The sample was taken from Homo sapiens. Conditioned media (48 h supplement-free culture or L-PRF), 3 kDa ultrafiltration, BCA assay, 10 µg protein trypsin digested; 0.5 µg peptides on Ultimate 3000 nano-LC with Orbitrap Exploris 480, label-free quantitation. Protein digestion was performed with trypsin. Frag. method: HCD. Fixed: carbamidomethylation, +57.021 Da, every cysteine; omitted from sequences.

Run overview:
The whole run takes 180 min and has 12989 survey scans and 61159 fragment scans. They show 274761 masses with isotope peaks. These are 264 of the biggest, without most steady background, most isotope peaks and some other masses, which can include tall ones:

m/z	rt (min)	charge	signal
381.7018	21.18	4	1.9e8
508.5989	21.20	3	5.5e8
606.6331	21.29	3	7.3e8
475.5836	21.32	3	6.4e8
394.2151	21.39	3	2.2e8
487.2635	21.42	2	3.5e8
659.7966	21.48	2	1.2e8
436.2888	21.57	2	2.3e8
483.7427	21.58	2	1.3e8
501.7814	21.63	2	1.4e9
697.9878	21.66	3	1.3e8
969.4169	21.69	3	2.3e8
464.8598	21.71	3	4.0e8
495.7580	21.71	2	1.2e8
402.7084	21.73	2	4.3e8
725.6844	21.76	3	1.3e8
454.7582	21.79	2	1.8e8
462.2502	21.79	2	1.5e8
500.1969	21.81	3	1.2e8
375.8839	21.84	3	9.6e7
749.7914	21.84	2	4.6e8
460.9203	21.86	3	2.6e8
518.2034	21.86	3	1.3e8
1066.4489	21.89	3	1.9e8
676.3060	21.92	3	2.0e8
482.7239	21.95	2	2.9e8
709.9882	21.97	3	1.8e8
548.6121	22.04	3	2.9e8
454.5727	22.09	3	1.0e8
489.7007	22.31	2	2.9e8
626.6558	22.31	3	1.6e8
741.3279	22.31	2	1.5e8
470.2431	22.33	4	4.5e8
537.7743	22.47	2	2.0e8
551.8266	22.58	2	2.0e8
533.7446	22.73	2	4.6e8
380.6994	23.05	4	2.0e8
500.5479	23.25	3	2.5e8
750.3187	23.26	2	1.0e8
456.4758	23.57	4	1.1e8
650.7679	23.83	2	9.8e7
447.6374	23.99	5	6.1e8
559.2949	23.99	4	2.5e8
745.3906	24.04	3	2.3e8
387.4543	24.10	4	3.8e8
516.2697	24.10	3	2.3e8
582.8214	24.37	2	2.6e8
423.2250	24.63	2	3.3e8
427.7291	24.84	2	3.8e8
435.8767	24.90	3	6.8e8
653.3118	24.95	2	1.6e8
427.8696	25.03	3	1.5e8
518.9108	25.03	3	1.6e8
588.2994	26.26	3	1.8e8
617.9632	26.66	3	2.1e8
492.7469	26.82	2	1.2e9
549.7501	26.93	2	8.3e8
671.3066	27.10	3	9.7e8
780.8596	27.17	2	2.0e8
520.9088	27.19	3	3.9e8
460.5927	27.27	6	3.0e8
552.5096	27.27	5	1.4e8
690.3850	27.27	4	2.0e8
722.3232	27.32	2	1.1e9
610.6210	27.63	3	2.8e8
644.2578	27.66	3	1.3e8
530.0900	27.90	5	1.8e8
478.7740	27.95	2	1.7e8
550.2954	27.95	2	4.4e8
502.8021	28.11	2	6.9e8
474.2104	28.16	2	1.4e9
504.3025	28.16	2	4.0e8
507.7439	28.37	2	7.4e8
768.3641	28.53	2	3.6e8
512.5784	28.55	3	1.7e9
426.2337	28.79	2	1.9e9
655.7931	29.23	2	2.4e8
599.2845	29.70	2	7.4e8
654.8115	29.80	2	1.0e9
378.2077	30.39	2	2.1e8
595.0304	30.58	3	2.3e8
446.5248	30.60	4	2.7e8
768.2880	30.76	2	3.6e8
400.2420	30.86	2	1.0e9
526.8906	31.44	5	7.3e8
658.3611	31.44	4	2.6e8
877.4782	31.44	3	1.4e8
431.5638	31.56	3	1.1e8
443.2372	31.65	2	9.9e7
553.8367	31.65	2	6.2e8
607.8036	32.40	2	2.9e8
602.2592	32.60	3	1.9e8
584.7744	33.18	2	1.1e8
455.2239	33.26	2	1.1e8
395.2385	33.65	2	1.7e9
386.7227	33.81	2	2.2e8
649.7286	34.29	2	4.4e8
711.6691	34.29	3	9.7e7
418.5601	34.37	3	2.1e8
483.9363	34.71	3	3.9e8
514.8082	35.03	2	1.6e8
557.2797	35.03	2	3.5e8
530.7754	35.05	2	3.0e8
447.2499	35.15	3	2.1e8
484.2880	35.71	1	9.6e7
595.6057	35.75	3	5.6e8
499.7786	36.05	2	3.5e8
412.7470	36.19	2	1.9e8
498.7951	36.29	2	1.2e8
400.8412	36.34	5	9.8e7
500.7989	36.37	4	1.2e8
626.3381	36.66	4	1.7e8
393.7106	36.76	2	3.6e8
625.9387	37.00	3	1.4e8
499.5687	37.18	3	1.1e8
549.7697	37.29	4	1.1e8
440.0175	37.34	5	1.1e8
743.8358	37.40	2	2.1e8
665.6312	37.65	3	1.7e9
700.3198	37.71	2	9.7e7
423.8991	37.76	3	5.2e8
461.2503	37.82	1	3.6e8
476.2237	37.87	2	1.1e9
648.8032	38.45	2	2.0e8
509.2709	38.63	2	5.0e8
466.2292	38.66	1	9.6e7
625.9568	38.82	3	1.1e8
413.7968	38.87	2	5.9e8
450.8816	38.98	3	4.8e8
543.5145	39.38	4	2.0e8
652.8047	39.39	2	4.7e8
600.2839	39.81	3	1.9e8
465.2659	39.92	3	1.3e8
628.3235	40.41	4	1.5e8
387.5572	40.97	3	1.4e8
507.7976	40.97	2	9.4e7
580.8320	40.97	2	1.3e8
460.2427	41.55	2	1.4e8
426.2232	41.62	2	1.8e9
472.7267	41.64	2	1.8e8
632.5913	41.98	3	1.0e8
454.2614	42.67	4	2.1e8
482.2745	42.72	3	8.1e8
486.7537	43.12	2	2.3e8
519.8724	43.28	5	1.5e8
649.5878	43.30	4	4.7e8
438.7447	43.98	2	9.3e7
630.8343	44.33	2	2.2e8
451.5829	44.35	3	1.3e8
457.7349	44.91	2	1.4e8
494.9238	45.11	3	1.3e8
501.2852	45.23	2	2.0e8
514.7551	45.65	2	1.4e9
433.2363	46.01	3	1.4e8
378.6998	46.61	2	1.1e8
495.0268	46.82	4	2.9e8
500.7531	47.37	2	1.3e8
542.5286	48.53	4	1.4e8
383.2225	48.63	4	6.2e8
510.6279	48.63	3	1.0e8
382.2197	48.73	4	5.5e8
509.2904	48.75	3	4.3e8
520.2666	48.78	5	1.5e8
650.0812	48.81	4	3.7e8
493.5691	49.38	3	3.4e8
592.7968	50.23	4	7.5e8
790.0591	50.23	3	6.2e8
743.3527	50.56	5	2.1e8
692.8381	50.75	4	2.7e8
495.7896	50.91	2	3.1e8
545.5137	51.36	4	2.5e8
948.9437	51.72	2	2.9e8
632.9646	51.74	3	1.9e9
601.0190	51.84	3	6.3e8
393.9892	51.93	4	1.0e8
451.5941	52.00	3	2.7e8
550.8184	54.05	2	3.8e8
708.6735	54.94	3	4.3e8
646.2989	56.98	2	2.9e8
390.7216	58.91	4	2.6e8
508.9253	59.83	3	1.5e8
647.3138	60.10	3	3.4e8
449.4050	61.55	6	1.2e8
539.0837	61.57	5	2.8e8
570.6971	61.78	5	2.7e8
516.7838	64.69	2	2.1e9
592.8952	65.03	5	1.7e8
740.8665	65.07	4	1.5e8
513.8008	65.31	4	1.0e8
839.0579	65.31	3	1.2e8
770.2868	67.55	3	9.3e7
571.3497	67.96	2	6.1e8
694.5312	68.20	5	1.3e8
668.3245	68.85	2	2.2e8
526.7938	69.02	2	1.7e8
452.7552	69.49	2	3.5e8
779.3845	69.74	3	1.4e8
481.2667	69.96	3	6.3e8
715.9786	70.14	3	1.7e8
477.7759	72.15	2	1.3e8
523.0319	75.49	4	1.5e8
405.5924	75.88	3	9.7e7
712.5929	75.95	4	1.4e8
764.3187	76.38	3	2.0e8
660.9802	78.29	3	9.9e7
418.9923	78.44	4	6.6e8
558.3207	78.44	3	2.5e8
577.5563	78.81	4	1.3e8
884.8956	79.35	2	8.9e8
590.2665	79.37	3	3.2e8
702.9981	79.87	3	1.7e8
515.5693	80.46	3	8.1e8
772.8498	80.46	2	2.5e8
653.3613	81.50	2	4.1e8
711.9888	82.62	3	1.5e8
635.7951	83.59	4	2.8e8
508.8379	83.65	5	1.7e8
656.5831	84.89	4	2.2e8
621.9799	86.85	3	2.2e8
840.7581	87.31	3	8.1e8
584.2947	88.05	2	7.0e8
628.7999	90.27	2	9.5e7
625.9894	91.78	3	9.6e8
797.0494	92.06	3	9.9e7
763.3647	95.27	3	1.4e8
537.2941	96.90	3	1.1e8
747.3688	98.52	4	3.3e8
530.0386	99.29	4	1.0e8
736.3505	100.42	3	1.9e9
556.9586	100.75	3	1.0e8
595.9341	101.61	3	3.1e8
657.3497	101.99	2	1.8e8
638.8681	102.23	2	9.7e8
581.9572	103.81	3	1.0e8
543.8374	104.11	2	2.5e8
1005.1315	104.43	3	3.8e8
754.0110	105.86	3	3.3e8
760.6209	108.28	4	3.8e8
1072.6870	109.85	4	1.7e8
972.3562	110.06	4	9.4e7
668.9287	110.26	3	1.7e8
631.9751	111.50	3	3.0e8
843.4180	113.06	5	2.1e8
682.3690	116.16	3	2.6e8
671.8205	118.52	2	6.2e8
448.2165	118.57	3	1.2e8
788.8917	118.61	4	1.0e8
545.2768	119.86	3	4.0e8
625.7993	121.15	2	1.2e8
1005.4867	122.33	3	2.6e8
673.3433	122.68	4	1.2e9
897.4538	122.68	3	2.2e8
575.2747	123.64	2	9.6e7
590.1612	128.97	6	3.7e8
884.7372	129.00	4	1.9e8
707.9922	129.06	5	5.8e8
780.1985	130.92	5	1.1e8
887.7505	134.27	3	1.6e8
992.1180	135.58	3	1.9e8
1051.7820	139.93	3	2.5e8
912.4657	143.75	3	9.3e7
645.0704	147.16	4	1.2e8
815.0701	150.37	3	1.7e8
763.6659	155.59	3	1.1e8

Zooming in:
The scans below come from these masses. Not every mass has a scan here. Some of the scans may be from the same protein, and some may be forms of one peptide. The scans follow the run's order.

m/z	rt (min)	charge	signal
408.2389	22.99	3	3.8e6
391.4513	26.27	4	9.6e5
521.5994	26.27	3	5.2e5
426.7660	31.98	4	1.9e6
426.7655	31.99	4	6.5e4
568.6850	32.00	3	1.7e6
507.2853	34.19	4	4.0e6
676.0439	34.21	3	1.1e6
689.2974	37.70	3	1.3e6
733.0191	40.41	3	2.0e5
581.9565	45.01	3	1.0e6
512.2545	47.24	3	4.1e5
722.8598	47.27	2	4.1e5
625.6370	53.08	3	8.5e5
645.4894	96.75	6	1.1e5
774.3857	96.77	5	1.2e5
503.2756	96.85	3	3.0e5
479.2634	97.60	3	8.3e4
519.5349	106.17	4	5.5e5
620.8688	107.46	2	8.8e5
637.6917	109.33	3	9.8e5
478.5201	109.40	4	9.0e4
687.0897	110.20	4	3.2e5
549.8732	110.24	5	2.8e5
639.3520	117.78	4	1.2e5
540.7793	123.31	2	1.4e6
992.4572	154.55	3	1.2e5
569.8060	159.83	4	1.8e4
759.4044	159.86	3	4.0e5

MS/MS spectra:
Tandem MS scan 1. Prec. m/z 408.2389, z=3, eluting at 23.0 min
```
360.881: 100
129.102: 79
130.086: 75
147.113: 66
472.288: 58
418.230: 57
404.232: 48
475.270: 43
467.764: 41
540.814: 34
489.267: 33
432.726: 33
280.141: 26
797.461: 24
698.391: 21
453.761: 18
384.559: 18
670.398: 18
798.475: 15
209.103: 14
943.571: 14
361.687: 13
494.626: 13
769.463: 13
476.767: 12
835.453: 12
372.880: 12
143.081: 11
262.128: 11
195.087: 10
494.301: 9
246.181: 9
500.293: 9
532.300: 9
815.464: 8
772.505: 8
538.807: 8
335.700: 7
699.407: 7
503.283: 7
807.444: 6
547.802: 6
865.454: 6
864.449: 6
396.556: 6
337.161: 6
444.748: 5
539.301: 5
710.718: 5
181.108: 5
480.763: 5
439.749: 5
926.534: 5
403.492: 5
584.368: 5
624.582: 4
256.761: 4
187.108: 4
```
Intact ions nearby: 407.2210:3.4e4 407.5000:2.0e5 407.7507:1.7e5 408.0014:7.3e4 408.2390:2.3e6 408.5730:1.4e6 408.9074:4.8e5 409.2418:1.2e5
Rank 1: AAHGNSLRGIVK
How sure: very strong, 99%
Also possible: -
From: Phosphoglycerate mutase 1 (PGAM1, P18669) (or a close relative)
Ions assigned: 360.881 y10+++, 129.102 y1-H2O, 130.086 y1-NH3, 147.113 y1, 472.288 y9++, 540.814 y10++, 489.267 b10++, 432.726 b9++, 280.141 b3, 384.559 y11+++, 943.571 y9, 143.081 b2, 262.128 b3-H2O, 246.181 y2, 532.300 y10-NH3++, 772.505 y7, 538.807 b11++, 865.454 b9 isotope, 864.449 b9, 337.161 b4, 926.534 y9-NH3

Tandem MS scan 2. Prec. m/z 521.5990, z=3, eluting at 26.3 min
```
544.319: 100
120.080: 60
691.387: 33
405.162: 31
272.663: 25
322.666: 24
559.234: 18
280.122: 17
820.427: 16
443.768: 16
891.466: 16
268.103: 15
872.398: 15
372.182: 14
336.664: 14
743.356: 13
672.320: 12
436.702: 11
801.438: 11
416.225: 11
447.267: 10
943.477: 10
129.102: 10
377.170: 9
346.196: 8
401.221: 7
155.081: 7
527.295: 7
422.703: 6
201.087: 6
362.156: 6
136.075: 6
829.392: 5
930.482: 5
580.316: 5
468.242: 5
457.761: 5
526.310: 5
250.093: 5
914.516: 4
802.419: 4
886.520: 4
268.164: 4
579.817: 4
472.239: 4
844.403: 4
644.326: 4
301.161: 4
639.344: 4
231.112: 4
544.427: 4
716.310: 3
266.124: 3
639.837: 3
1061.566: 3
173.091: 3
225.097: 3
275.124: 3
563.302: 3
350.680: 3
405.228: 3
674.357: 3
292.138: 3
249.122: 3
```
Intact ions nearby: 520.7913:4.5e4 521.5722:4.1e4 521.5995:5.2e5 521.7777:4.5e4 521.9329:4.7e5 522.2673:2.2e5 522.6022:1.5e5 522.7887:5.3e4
Rank 1: GDRETLATLLDACK
How sure: strong, 85%
Also possible: -
From: Ankyrin repeat domain-containing protein 34A (ANKRD34A, Q69YU3)
Ions assigned: 559.234 b5, 280.122 b5++, 372.182 b7++, 336.664 b6++, 743.356 b7, 672.320 b6, 422.703 b8++, 844.403 b8, 644.326 a6

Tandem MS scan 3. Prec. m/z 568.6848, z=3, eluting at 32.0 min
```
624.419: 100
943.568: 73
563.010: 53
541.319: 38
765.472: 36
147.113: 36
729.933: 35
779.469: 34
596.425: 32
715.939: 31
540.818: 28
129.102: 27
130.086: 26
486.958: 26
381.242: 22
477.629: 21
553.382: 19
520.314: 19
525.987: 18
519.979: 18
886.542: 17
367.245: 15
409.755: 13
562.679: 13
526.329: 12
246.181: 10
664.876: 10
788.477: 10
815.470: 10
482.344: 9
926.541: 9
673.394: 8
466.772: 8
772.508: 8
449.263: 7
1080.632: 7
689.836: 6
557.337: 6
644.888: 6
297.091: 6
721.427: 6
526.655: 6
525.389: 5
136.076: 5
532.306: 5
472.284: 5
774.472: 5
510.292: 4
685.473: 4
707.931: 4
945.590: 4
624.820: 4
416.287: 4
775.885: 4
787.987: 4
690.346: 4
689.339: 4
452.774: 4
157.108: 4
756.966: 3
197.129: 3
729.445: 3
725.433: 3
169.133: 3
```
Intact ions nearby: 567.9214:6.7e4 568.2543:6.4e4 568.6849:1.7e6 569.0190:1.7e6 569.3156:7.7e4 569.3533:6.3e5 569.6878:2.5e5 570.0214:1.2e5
Against scan 1, the neutral mass is about 481.34 Da heavier. Recurring here: that scan's y1, y2, y7, y9, y9++ and y10++. Moved by the same mass, divided by the ion's charge: scan 1's b2 to 624.419 (b6 here), b9++ to 673.394 (b13++ here), b10++ to 729.933 (b14++ here), b11++ to 779.469 (b15++ here).
Rank 1: RVLIAAHGNSLRGIVK
How sure: very strong, 99%
Also possible: -
From: Phosphoglycerate mutase 1 (PGAM1, P18669) (or a close relative)
Ions assigned: 624.419 b6, 943.568 y9, 563.010 p-NH3+++, 765.472 y15-H2O++, 147.113 y1, 729.933 b14++, 779.469 b15++, 596.425 a6, 715.939 y14-H2O++, 540.818 y10++, 129.102 y1-H2O, 130.086 y1-NH3, 381.242 b7++, 553.382 b5, 886.542 y8, 409.755 b8++, 562.679 p-H2O+++, 246.181 y2, 664.876 b13-NH3++, 482.344 b4, 926.541 y9-NH3, 673.394 b13++, 466.772 b9++, 772.508 y7, 1080.632 y10, 644.888 b12++, 721.427 b14-NH3++, 525.389 a5, 532.306 y10-NH3++, 472.284 y9++, 774.472 y15++, 510.292 b10++, 685.473 y6, 416.287 y4

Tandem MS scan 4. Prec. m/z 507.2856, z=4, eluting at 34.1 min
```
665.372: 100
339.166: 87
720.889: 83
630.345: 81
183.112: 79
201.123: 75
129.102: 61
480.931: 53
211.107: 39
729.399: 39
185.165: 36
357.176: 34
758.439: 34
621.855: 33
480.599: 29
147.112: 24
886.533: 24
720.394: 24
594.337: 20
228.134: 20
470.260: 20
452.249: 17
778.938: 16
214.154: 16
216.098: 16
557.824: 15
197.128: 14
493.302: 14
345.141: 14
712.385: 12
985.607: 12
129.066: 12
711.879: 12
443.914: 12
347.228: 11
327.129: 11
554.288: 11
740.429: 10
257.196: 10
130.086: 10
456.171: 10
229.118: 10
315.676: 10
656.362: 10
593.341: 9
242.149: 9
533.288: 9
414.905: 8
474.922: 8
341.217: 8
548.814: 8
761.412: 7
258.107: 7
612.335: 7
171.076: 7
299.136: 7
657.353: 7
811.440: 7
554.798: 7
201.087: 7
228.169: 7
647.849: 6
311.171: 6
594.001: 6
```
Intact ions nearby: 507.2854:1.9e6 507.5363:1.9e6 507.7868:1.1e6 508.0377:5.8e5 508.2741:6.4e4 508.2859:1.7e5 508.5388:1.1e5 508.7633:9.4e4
Rank 1: EVQLVQSGAEVKKPGESLK
How sure: very strong, 99%
Also possible: -
From: Immunoglobulin heavy variable 5-51 (IGHV5-51, A0A0C4DH38)
Ions assigned: 665.372 y13++, 339.166 b3-H2O, 720.889 y14-NH3++, 630.345 y6, 201.123 a2, 129.102 y1-H2O, 211.107 b2-H2O, 729.399 y14++, 357.176 b3, 758.439 y7, 621.855 y12++, 147.112 y1, 886.533 y8, 720.394 y14-H2O++, 228.134 int(VQ), 470.260 b4, 452.249 b4-H2O, 778.938 y15++, 214.154 int(QL-CO), 216.098 int(QS), 557.824 y10++, 493.302 y9++, 345.141 int(SGAE), 985.607 y9, 129.066 int(GA), 443.914 y13+++, 347.228 y3, 740.429 y7-H2O, 257.196 int(KK), 130.086 y1-NH3, 229.118 b2, 315.676 y6++, 656.362 y13-H2O++, 593.341 y11++, 242.149 int(QL), 533.288 y5, 414.905 y12+++, 341.217 int(VQL), 548.814 y10-H2O++, 258.107 int(GAE), 612.335 y6-H2O, 201.087 int(AE), 228.169 int(VK)

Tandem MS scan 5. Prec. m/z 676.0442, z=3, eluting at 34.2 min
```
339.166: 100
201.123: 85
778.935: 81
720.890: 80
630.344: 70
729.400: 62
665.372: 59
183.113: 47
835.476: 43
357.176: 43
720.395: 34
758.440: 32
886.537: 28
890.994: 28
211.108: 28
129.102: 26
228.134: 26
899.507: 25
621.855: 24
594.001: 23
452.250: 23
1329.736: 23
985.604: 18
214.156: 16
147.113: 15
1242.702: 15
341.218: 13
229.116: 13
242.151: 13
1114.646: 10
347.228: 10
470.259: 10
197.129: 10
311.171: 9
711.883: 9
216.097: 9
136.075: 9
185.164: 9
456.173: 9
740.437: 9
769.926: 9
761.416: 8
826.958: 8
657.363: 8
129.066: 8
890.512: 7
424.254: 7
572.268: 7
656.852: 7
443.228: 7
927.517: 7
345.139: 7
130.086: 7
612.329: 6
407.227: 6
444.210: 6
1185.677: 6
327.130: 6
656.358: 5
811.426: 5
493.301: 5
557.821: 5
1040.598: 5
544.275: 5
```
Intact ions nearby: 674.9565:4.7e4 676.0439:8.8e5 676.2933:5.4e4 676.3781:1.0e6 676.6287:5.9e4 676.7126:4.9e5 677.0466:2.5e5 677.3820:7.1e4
The same neutral mass as scan 4, at another charge and at about the same time. Shared peaks include scan 4's y8, y9, y9++, y10++, y12++, y13++, y14++ and y15++.
Rank 1: EVQLVQSGAEVKKPGESLK
How sure: very strong, 99%
Also possible: -
From: Immunoglobulin heavy variable 5-51 (IGHV5-51, A0A0C4DH38)
Ions assigned: 339.166 b3-H2O, 201.123 a2, 778.935 y15++, 720.890 y14-NH3++, 630.344 y6, 729.400 y14++, 665.372 y13++, 835.476 y16++, 357.176 b3, 720.395 y14-H2O++, 758.440 y7, 886.537 y8, 890.994 y17-NH3++, 211.108 b2-H2O, 129.102 y1-H2O, 228.134 int(VQ), 899.507 y17++, 621.855 y12++, 452.250 b4-H2O, 1329.736 y13, 985.604 y9, 214.156 int(QL-CO), 147.113 y1, 1242.702 y12, 341.218 int(VQL), 229.116 b2, 242.151 int(QL), 1114.646 y10, 347.228 y3, 470.259 b4, 216.097 int(QS), 769.926 y15-H2O++, 826.958 y16-NH3++, 129.066 int(GA), 656.852 y13-NH3++, 345.139 int(SGAE), 130.086 y1-NH3, 612.329 y6-H2O, 1185.677 y11, 493.301 y9++, 557.821 y10++

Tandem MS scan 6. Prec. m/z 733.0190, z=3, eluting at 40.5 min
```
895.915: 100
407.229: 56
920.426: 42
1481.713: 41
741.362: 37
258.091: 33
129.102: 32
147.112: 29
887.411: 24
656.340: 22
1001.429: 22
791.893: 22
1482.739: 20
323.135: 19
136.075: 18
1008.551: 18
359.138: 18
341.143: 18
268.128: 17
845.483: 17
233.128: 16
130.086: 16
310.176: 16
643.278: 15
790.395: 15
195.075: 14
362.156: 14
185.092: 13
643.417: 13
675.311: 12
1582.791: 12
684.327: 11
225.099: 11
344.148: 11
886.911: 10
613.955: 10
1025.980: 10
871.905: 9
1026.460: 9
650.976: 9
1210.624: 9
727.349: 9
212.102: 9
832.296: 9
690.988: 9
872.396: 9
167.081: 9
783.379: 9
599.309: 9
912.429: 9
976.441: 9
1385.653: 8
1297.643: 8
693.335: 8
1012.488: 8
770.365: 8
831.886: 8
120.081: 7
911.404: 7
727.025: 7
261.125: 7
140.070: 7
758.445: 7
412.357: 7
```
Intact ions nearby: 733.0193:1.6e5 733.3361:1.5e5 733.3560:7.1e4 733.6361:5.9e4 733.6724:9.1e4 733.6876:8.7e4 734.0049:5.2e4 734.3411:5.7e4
Rank 1: no reliable match

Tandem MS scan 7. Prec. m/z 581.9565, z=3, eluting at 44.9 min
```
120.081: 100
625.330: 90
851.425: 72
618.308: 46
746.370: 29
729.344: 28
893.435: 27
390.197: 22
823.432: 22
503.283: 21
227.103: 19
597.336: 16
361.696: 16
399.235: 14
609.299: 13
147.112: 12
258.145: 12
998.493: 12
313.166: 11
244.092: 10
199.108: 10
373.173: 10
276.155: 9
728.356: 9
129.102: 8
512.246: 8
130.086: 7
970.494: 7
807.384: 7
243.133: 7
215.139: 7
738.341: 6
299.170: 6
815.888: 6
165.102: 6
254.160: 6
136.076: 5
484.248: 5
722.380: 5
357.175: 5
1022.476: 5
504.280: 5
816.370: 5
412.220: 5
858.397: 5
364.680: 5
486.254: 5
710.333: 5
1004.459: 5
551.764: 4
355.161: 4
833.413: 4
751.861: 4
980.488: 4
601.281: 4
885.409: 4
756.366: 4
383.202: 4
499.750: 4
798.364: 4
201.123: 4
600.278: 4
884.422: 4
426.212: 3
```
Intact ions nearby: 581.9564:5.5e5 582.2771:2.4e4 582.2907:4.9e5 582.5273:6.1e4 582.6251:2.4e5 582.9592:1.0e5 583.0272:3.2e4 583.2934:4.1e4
Rank 1: IERPEPEFQDLNEK
How sure: very strong, 99%
Also possible: -
From: Programmed cell death protein 10 (PDCD10, Q9BUL8)
Ions assigned: 120.081 immonium F, 625.330 b5, 851.425 b7, 618.308 y5, 746.370 y6, 729.344 y6-NH3, 893.435 y7, 390.197 y3, 823.432 a7, 503.283 y4, 227.103 int(PE), 597.336 a5, 361.696 b6++, 399.235 b3, 147.112 y1, 258.145 y2-H2O, 998.493 b8, 313.166 b5++, 244.092 int(QD), 199.108 int(PE-CO), 373.173 y3-NH3, 276.155 y2, 728.356 y6-H2O, 129.102 y1-H2O, 512.246 int(ERPE), 130.086 y1-NH3, 970.494 a8, 243.133 b2, 215.139 a2, 815.888 y13++, 254.160 int(RP), 722.380 b6, 357.175 int(QDL), 1022.476 y8, 364.680 y6-H2O++, 486.254 y4-NH3, 1004.459 y8-H2O, 833.413 b7-H2O, 980.488 b8-H2O, 601.281 y5-NH3, 383.202 int(ERP), 499.750 b8++, 426.212 b7++

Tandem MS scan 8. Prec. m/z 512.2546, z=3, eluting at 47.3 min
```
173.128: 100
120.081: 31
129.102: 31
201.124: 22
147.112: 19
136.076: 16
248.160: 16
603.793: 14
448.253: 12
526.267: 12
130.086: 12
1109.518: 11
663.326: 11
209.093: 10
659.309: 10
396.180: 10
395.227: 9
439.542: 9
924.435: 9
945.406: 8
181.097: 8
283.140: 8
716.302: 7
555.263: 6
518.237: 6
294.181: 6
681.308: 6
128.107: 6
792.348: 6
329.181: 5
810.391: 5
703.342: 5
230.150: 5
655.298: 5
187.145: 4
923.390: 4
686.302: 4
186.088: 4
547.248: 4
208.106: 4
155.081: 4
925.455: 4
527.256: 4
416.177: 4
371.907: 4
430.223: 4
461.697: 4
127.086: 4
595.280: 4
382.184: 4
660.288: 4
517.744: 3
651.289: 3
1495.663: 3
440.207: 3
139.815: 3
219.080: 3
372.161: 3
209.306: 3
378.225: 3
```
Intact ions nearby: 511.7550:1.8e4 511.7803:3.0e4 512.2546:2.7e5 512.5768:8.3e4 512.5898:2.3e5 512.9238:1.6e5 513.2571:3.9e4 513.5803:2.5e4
Rank 1: TVQPGQNFHMFTK
How sure: very strong, 99%
Also possible: -
From: Proteasome subunit alpha type-5 (PSMA5, P28066)
Ions assigned: 173.128 a2, 120.081 immonium F, 129.102 y1-H2O, 201.124 b2, 147.112 y1, 248.160 y2, 603.793 y10++, 526.267 y4, 130.086 y1-NH3, 1109.518 y9, 663.326 y5, 659.309 y11-NH3++, 395.227 y3, 924.435 y7, 283.140 int(QPG), 555.263 y9++, 518.237 y8-NH3++, 681.308 int(PGQNFH), 329.181 b3, 810.391 y6, 230.150 y2-H2O, 186.088 int(GQ), 155.081 int(PG), 416.177 int(FHM), 127.086 int(PG-CO), 595.280 y10-NH3++, 517.744 y8-H2O++

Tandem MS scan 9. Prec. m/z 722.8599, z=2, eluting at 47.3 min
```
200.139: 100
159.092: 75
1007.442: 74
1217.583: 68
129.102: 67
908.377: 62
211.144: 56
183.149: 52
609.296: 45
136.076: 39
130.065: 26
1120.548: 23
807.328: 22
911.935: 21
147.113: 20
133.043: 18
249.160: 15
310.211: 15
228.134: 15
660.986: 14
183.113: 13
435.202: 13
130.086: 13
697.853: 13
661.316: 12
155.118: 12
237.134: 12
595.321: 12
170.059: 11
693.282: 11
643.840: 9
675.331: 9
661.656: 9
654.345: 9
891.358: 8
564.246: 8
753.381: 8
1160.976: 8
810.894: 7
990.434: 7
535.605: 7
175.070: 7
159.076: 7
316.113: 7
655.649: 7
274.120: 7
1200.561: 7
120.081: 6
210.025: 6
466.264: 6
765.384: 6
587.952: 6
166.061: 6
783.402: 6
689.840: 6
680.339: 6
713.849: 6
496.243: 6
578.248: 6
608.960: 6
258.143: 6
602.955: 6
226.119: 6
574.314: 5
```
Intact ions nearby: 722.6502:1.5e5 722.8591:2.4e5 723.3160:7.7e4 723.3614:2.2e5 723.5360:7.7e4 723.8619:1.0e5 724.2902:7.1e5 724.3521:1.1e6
Rank 1: NIPLVTNEECQK
How sure: very strong, 99%
Also possible: -
From: Plasma kallikrein (KLKB1, P03952)
Ions assigned: 200.139 a2, 1007.442 y8, 1217.583 y10, 129.102 y1-H2O, 908.377 y7, 211.144 int(IP), 183.149 int(IP-CO), 609.296 y10++, 807.328 y6, 147.113 y1, 133.043 immonium C(cam), 310.211 int(PLV), 228.134 b2, 435.202 y3, 130.086 y1-NH3, 693.282 y5, 654.345 int(PLVTNE), 891.358 y7-NH3, 564.246 y4, 1200.561 y10-NH3, 713.849 p-H2O++, 258.143 y2-NH3

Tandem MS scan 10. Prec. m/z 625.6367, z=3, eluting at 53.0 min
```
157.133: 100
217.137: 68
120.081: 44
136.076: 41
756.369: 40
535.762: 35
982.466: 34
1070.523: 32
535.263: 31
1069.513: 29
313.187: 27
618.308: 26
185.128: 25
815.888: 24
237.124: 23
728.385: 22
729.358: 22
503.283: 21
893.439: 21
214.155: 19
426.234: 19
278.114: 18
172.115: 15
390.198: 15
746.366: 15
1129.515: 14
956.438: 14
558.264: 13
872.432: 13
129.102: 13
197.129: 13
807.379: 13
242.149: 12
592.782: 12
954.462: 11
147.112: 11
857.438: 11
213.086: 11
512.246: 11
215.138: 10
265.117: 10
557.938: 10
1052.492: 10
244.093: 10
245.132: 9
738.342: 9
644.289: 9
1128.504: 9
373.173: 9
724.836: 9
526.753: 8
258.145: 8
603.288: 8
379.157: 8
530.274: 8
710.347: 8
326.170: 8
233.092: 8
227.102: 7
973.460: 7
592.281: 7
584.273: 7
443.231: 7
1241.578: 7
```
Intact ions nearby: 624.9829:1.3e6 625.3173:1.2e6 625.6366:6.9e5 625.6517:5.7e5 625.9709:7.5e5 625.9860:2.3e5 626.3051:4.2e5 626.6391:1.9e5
Compared with scan 7, the neutral mass is about 131.04 Da heavier. The peaks in common include scan 7's y1, y3, y4, y5, y6, y7 and y13++. Moved by the same mass: that scan's b3 to 530.274 (b4 here), b5 to 756.369 (b6 here), b7 to 982.466 (b8 here).
Rank 1: MIERPEPEFQDLNEK
How sure: very strong, 99%
Also possible: -
From: Programmed cell death protein 10 (PDCD10, Q9BUL8)
Ions assigned: 217.137 a2, 120.081 immonium F, 756.369 b6, 982.466 b8, 618.308 y5, 815.888 y13++, 503.283 y4, 893.439 y7, 390.198 y3, 746.366 y6, 872.432 y14++, 129.102 y1-H2O, 807.379 y13-NH3++, 147.112 y1, 512.246 int(ERPE), 245.132 b2, 373.173 y3-NH3, 258.145 y2-H2O, 530.274 b4

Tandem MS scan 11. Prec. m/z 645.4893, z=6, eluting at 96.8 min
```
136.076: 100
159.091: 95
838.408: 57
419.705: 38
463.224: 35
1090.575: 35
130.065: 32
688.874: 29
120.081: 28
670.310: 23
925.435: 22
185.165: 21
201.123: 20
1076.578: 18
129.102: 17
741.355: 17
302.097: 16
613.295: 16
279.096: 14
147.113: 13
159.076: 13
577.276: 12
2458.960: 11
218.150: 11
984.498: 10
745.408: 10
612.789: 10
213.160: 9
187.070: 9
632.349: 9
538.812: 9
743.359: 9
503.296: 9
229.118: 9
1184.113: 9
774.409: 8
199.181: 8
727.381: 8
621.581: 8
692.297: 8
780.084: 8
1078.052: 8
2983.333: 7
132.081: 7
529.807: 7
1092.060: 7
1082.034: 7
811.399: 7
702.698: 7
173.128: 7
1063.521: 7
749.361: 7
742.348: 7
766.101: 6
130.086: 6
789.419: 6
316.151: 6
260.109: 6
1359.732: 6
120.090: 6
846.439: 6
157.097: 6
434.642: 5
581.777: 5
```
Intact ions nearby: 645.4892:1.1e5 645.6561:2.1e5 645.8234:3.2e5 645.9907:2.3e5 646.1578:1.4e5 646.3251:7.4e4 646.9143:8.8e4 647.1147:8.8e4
Rank 1: LVLIRHGESAWNLENRFSGWYDADLSPAGHEEAK
How sure: strong, 90%
Also possible: -
From: Phosphoglycerate mutase 1 (PGAM1, P18669)
Ions assigned: 136.076 immonium Y, 159.091 immonium W, 838.408 y8, 419.705 y8++, 463.224 y9++, 1090.575 b19++, 688.874 b12++, 120.081 immonium F, 670.310 y6, 925.435 y9, 185.165 a2, 201.123 y2-NH3, 129.102 y1-H2O, 741.355 y7, 302.097 int(DAD), 613.295 y5, 279.096 int(YD), 147.113 y1, 159.076 int(SA), 577.276 y11++, 218.150 y2, 745.408 b13++, 612.789 y12++, 213.160 b2, 187.070 int(GE), 538.812 b10++, 503.296 b9++, 229.118 int(DL), 727.381 b19+++, 529.807 b10-H2O++, 130.086 y1-NH3, 789.419 b20+++, 316.151 int(DLS), 1359.732 b12-NH3

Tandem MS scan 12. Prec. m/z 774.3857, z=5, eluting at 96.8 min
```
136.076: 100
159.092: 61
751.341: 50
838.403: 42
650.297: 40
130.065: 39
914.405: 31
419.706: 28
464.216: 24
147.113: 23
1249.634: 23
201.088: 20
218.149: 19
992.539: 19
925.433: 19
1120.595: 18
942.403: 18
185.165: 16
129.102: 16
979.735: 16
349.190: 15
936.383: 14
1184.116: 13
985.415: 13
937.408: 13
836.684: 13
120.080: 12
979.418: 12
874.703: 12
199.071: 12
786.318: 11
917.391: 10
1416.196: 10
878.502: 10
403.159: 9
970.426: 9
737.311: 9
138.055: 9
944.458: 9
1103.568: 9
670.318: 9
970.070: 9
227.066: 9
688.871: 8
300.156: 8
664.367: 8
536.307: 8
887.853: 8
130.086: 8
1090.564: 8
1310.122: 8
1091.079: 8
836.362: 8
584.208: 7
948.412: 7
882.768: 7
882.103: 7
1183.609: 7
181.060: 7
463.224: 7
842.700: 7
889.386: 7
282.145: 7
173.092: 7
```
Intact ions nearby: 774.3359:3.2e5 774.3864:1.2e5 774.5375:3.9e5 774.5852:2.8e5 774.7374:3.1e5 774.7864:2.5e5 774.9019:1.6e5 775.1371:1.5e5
Same neutral mass as scan 11, in a different charge state and at about the same time. Shared peaks include that scan's b19++, y1, y2, y6, y8, y8++, y9 and y9++.
Rank 1: LVLIRHGESAWNLENRFSGWYDADLSPAGHEEAK
How sure: strong, 90%
Also possible: -
From: Phosphoglycerate mutase 1 (PGAM1, P18669)
Ions assigned: 136.076 immonium Y, 159.092 immonium W, 838.403 y8, 419.706 y8++, 147.113 y1, 218.149 y2, 925.433 y9, 185.165 a2, 129.102 y1-H2O, 1184.116 b20++ isotope, 120.080 immonium F, 670.318 y6, 688.871 b12++, 300.156 int(ADL), 130.086 y1-NH3, 1090.564 b19++, 836.362 y15-NH3++, 882.103 b22+++, 1183.609 b20++, 463.224 y9++

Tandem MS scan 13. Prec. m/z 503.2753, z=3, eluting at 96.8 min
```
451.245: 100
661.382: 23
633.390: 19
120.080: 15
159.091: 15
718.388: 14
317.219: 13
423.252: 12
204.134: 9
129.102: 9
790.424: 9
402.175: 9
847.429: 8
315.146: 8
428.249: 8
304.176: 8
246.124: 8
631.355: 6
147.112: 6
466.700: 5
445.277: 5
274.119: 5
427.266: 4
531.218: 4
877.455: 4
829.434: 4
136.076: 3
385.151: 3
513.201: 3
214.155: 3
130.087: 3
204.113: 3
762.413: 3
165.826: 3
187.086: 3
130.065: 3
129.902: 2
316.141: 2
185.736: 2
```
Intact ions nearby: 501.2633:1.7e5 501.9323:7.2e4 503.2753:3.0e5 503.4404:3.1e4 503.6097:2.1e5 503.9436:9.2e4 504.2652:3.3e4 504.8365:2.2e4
Rank 1: RFFPLESWQIGK
How sure: very strong, 99%
Also possible: -
From: D-dopachrome decarboxylase (DDT, P30046)
Ions assigned: 451.245 b3, 661.382 b5, 633.390 a5, 120.080 immonium F, 159.091 immonium W, 718.388 y6, 317.219 y3, 423.252 a3, 204.134 y2, 129.102 y1-H2O, 790.424 b6, 402.175 int(SWQ), 847.429 y7, 315.146 int(WQ), 428.249 y4-NH3, 304.176 b2, 246.124 int(SW-CO), 631.355 y5, 147.112 y1, 445.277 y4, 274.119 int(SW), 427.266 y4-H2O, 531.218 int(ESWQ), 877.455 b7, 130.087 y1-NH3

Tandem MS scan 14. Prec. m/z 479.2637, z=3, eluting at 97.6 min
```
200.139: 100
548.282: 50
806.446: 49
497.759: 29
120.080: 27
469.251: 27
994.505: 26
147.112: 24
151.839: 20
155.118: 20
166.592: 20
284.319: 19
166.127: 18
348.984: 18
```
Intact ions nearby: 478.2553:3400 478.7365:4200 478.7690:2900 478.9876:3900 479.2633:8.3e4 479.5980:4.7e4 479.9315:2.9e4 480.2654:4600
Rank 1: NLITGMFQRLDK
How sure: strong, 90%
Also possible: -
From: Elongation factor 1-gamma (EEF1G, P26641)
Ions assigned: 200.139 a2, 548.282 y9++, 806.446 y6, 497.759 y8++, 120.080 immonium F, 469.251 y7++, 994.505 y8, 147.112 y1

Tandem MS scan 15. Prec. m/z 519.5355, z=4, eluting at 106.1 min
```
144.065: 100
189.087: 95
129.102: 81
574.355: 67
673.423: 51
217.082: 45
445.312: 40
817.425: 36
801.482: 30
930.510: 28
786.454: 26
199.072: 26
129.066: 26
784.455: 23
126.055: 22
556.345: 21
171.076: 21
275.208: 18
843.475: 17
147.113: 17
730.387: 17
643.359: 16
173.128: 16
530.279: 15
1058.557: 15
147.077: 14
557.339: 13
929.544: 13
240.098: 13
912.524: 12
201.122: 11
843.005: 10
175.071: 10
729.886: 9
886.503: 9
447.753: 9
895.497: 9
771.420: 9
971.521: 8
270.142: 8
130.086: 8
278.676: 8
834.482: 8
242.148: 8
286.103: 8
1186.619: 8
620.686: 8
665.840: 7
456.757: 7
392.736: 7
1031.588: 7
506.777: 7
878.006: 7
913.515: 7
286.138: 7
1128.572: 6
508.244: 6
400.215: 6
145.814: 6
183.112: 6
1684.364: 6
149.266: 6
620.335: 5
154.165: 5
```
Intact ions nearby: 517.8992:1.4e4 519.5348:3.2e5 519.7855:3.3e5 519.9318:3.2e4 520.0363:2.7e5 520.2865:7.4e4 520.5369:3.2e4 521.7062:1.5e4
Rank 1: DTSSLLRMELQQVEGLKK
How sure: very strong, 99%
Also possible: -
From: RUN and FYVE domain-containing protein 1 (RUFY1, Q96T51)
Ions assigned: 189.087 a2, 129.102 y1-H2O, 574.355 y5, 673.423 y6, 217.082 b2, 445.312 y4, 801.482 y7, 786.454 y13++, 199.072 b2-H2O, 784.455 y7-NH3, 556.345 y5-H2O, 275.208 y2, 147.113 y1, 173.128 int(SL-CO), 530.279 int(LRME), 147.077 int(SS-CO), 929.544 y8, 912.524 y8-NH3, 201.122 int(SL), 175.071 int(SS), 886.503 y15++, 130.086 y1-NH3, 278.676 y5-H2O++, 834.482 y14-NH3++, 242.148 int(LQ), 286.103 b3-H2O, 456.757 y8-NH3++, 392.736 y7-NH3++, 878.006 y15-NH3++, 286.138 int(VEG), 1128.572 b10-H2O, 508.244 b9-H2O++, 183.112 int(SL-H2O)

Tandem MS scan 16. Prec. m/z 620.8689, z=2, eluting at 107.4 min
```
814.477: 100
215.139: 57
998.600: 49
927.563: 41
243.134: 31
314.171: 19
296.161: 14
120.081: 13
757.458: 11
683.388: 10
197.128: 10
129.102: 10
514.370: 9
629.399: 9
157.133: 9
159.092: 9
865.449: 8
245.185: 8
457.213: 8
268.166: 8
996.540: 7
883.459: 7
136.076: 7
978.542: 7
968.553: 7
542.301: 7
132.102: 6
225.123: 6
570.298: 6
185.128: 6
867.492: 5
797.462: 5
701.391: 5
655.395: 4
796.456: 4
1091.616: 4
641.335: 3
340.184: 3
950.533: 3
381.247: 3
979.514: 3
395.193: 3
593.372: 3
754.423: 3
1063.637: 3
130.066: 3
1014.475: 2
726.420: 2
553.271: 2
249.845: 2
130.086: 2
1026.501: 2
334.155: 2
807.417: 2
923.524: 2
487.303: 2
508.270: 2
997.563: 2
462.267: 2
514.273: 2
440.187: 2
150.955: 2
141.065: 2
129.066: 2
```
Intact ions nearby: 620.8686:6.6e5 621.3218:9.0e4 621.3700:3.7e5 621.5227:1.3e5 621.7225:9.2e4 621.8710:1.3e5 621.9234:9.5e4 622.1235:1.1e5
Rank 1: ELALGQDRILI
How sure: very strong, 99%
Also possible: -
From: D-dopachrome decarboxylase (DDT, P30046)
Ions assigned: 814.477 y7, 215.139 a2, 998.600 y9, 927.563 y8, 243.134 b2, 314.171 b3, 296.161 b3-H2O, 757.458 y6, 514.370 y4, 629.399 y5, 157.133 int(LA-CO), 865.449 b8-H2O, 245.185 y2, 457.213 int(GQDR), 996.540 b9, 883.459 b8, 978.542 b9-H2O, 968.553 a9, 132.102 y1, 225.123 b2-H2O, 185.128 int(LA), 1091.616 b10-H2O, 979.514 b9-NH3

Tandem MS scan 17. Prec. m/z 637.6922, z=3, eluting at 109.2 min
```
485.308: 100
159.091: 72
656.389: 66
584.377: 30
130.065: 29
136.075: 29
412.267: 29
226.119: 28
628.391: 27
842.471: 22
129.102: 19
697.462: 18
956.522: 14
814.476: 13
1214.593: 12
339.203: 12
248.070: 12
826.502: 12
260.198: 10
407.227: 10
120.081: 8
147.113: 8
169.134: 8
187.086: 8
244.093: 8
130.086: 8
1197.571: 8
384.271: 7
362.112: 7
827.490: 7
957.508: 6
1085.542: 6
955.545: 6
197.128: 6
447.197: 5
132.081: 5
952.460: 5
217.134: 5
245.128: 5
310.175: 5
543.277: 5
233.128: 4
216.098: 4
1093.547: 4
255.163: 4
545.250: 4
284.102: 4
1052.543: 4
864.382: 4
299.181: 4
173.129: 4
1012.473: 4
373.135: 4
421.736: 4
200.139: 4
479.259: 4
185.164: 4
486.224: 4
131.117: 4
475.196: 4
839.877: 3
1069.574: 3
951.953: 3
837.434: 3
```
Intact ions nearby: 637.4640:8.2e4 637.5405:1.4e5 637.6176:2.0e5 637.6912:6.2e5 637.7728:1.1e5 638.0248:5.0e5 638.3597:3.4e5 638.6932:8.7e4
Rank 1: ARALPFWNEEIVPQIK
How sure: strong, 90%
Also possible: -
From: Phosphoglycerate mutase 1 (PGAM1, P18669) (or a close relative)
Ions assigned: 485.308 y4, 159.091 immonium W, 656.389 b6, 584.377 y5, 412.267 b4, 226.119 int(PQ), 628.391 a6, 842.471 b7, 129.102 y1-H2O, 697.462 y6, 956.522 b8, 814.476 a7, 1214.593 b10, 339.203 int(PQI), 826.502 y7, 260.198 y2, 120.081 immonium F, 147.113 y1, 169.134 int(VP-CO), 244.093 int(NE), 130.086 y1-NH3, 1197.571 b10-NH3, 384.271 a4, 1085.542 b9, 955.545 y8, 197.128 int(VP), 217.134 int(PF-CO), 245.128 int(PF), 543.277 b9++, 216.098 int(NE-CO), 255.163 b5++, 545.250 int(PFWN), 299.181 b3, 373.135 int(NEE), 421.736 b7++, 1069.574 y9

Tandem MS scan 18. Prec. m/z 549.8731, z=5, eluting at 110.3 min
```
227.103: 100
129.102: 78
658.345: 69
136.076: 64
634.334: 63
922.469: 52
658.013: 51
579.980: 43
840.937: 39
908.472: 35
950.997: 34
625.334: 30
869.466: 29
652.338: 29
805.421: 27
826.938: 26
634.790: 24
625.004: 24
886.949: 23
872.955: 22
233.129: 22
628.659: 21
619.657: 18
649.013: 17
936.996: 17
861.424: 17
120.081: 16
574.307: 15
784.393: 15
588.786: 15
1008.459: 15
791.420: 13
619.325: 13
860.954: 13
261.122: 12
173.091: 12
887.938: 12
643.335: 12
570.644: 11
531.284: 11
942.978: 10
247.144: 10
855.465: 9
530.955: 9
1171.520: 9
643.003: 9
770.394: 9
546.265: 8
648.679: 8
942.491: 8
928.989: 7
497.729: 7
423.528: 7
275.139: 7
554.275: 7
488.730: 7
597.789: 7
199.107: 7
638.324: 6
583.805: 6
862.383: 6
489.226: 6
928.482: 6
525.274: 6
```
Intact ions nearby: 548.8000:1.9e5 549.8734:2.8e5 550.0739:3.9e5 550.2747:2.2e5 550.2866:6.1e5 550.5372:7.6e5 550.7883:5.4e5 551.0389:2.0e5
Rank 1: RKYSNEDTLSVALPYFWEHFDK
How sure: strong, 90%
Also possible: -
From: Elongation factor 1-gamma (EEF1G, P26641)
Ions assigned: 129.102 y1-H2O, 136.076 immonium Y, 634.790 y9++, 120.081 immonium F, 588.786 b10-H2O++, 1008.459 y7, 942.978 b16++, 1171.520 y8, 546.265 y4, 497.729 b8++, 423.528 y9+++, 554.275 b9++, 488.730 b8-H2O++, 597.789 b10++, 638.324 b11-H2O++, 489.226 b8-NH3++

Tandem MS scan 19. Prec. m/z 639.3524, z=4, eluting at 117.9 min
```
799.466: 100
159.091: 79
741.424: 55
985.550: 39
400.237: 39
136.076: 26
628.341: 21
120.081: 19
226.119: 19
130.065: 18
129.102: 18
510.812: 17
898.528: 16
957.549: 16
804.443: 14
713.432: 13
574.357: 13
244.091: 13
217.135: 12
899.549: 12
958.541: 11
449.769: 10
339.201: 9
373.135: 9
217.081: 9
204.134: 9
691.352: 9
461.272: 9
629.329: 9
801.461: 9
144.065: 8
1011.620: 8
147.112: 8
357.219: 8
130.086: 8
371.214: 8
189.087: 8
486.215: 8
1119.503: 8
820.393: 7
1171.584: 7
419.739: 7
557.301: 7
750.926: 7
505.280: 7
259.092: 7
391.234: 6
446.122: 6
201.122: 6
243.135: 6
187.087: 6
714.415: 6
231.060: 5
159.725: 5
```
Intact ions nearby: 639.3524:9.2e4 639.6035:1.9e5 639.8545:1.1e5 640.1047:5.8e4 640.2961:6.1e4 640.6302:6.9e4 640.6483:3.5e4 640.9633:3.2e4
Rank 1: DTIARALPFWNEEIVPQIKEGK
How sure: strong, 90%
Also possible: -
From: Phosphoglycerate mutase 1 (PGAM1, P18669) (or a close relative)
Ions assigned: 799.466 y7, 159.091 immonium W, 741.424 b7, 985.550 b9, 400.237 y7++, 628.341 b6, 120.081 immonium F, 226.119 int(PQ), 129.102 y1-H2O, 898.528 y8, 957.549 a9, 713.432 a7, 574.357 y5, 244.091 int(NE), 449.769 y8++, 339.201 int(PQI), 373.135 int(NEE), 217.081 b2, 204.134 y2, 461.272 y4, 1011.620 y9, 147.112 y1, 130.086 y1-NH3, 371.214 b7++, 189.087 a2, 486.215 int(NEEI), 820.393 b14-NH3++, 419.739 b8++, 557.301 b5, 259.092 int(EE), 391.234 y7-H2O++, 243.135 int(EI)

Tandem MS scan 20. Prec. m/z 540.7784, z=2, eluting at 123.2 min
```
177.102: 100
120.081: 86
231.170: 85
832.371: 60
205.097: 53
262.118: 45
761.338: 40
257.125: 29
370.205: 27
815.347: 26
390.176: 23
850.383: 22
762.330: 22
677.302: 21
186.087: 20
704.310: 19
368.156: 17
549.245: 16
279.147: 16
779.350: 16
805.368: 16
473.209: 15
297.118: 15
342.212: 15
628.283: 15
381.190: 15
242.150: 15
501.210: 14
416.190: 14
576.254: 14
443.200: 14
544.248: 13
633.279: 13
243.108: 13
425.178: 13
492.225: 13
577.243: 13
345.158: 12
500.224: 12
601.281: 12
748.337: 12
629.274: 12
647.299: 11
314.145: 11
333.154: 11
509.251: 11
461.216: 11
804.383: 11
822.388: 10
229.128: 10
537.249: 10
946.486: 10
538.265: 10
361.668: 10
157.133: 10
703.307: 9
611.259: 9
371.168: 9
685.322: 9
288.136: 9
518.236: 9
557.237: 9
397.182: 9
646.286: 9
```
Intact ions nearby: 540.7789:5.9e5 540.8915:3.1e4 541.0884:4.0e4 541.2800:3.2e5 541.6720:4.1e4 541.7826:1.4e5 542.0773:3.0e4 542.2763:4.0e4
Rank 1: GFGFGQGAGALV
How sure: weak, 60%
Also possible: -
From: Cysteine and glycine-rich protein 1 (CSRP1, P21291), if the peptide is right
Ions assigned: 177.102 a2, 120.081 immonium F, 231.170 y2, 832.371 b10-H2O, 205.097 b2, 262.118 b3, 761.338 b9-H2O, 257.125 int(QGA), 390.176 int(GFGQ), 850.383 b10, 186.087 int(GQ), 704.310 b8-H2O, 779.350 b9, 242.150 int(GAL), 576.254 b6-H2O, 633.279 b7-H2O, 243.108 int(GQG), 577.243 b6-NH3, 314.145 int(GQGA), 333.154 int(FGQ), 822.388 a10

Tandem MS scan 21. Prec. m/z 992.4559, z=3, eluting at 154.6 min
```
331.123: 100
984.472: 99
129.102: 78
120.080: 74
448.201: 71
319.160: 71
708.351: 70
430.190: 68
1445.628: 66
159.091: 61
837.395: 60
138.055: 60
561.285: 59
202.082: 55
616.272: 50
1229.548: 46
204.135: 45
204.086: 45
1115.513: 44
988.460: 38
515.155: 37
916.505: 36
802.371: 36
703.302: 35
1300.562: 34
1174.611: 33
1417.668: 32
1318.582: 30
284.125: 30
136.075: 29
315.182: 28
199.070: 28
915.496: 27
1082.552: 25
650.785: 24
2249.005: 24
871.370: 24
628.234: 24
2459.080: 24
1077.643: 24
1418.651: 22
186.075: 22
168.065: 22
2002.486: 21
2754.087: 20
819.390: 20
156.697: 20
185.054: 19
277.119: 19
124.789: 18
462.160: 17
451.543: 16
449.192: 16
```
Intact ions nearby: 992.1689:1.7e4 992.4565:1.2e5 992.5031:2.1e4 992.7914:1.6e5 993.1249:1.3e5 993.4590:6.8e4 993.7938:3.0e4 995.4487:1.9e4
Rank 1: SNEVWKWEDGSVISENMFEFLEDGK
How sure: very strong, 99%
Also possible: -
From: C-type lectin domain family 1 member B (CLEC1B, Q9P126)
Ions assigned: 331.123 b3, 984.472 y8, 129.102 y1-H2O, 120.080 immonium F, 448.201 y4, 319.160 y3, 708.351 y6, 430.190 b4, 1445.628 y12, 159.091 immonium W, 837.395 y7, 561.285 y5, 202.082 b2, 616.272 b5, 1229.548 y10, 204.135 y2, 1115.513 y9, 1300.562 b11-H2O, 1318.582 b11, 315.182 int(WK), 650.785 b11-H2O++, 819.390 y7-H2O, 185.054 b2-NH3, 277.119 int(FE)

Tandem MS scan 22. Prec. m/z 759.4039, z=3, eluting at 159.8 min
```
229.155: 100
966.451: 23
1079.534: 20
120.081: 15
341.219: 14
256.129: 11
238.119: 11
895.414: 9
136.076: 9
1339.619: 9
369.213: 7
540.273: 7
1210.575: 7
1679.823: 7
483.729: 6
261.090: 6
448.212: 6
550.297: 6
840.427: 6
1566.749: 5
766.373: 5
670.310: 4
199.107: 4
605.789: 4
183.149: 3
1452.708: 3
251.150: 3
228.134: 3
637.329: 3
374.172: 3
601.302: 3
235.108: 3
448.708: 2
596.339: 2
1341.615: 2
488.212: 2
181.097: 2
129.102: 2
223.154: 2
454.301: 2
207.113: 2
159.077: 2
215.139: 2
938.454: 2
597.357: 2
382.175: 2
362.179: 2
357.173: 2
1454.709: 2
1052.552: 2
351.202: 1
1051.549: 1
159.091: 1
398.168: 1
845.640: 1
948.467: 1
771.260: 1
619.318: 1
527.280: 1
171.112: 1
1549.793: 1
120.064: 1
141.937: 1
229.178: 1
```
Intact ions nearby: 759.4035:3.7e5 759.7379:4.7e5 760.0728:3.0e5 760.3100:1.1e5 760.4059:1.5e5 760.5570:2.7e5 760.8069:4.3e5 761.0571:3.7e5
Rank 1: HLEGLSEEAIMELNLPTGIPI
How sure: very strong, 99%
Also possible: -
From: Phosphoglycerate mutase 1 (PGAM1, P18669)
Ions assigned: 229.155 y2, 966.451 b9, 1079.534 b10, 341.219 int(LNL), 256.129 int(PTG), 238.119 int(PTG-H2O), 895.414 b8, 1339.619 b12, 369.213 int(LPTG), 540.273 b10++, 1210.575 b11, 1679.823 b15, 483.729 b9++, 261.090 int(ME), 448.212 b8++, 550.297 b5, 1566.749 b14, 766.373 b7, 670.310 b12++, 199.107 int(PT), 605.789 b11++, 1452.708 b13, 251.150 b2, 228.134 int(LN), 637.329 b6, 374.172 int(IME), 181.097 int(PT-H2O), 223.154 a2, 159.077 int(TG), 938.454 a9, 597.357 y6, 362.179 b3-H2O, 619.318 b6-H2O, 171.112 int(GL)

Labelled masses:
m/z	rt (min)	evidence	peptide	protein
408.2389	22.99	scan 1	AAHGNSLRGIVK	PGAM1 (or a close relative)
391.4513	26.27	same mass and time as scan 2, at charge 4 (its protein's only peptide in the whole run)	GDRETLATLLDACK	ANKRD34A (rests on one peptide)
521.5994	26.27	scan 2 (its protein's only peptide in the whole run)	GDRETLATLLDACK	ANKRD34A (rests on one peptide)
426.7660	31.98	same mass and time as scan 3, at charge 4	RVLIAAHGNSLRGIVK	PGAM1 (or a close relative)
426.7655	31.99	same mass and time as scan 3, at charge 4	RVLIAAHGNSLRGIVK	PGAM1 (or a close relative)
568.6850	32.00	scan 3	RVLIAAHGNSLRGIVK	PGAM1 (or a close relative)
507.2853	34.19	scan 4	EVQLVQSGAEVKKPGESLK	IGHV5-51
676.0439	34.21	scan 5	EVQLVQSGAEVKKPGESLK	IGHV5-51
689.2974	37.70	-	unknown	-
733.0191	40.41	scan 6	unknown	-
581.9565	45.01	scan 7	IERPEPEFQDLNEK	PDCD10
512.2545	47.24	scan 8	TVQPGQNFHMFTK	PSMA5
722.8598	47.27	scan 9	NIPLVTNEECQK	KLKB1
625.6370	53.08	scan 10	MIERPEPEFQDLNEK	PDCD10
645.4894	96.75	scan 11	LVLIRHGESAWNLENRFSGWYDADLSPAGHEEAK	PGAM1
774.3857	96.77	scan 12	LVLIRHGESAWNLENRFSGWYDADLSPAGHEEAK	PGAM1
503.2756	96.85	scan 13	RFFPLESWQIGK	DDT
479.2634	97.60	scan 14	NLITGMFQRLDK	EEF1G
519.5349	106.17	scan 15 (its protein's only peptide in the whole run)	DTSSLLRMELQQVEGLKK	RUFY1 (rests on one peptide)
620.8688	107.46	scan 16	ELALGQDRILI	DDT
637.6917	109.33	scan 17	ARALPFWNEEIVPQIK	PGAM1 (or a close relative)
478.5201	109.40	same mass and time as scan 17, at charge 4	ARALPFWNEEIVPQIK	PGAM1 (or a close relative)
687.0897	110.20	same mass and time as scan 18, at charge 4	RKYSNEDTLSVALPYFWEHFDK	EEF1G
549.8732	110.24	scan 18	RKYSNEDTLSVALPYFWEHFDK	EEF1G
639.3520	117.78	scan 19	DTIARALPFWNEEIVPQIKEGK	PGAM1 (or a close relative)
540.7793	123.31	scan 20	GFGFGQGAGALV (uncertain)	CSRP1, if the peptide is right
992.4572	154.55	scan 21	SNEVWKWEDGSVISENMFEFLEDGK	CLEC1B
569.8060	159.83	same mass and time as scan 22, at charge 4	HLEGLSEEAIMELNLPTGIPI	PGAM1
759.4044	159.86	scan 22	HLEGLSEEAIMELNLPTGIPI	PGAM1

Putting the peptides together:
- Scans 1, 3, 11, 12, 17, 19 and 22: 6 peptides of Phosphoglycerate mutase 1 (PGAM1, P18669). These scans cover residues 6-39 and 158-216 of its 254 residues. 4 of the peptides could also come from a close relative.
- Scans 7 and 10: 2 peptides of Programmed cell death protein 10 (PDCD10, Q9BUL8). These scans cover residues 92-106 of its 212 residues.
- Scans 13 and 16: 2 peptides of D-dopachrome decarboxylase (DDT, P30046). These scans cover residues 88-110 of its 118 residues.
- Scans 14 and 18: 2 peptides of Elongation factor 1-gamma (EEF1G, P26641). These scans cover residues 295-316 and 340-351 of its 437 residues.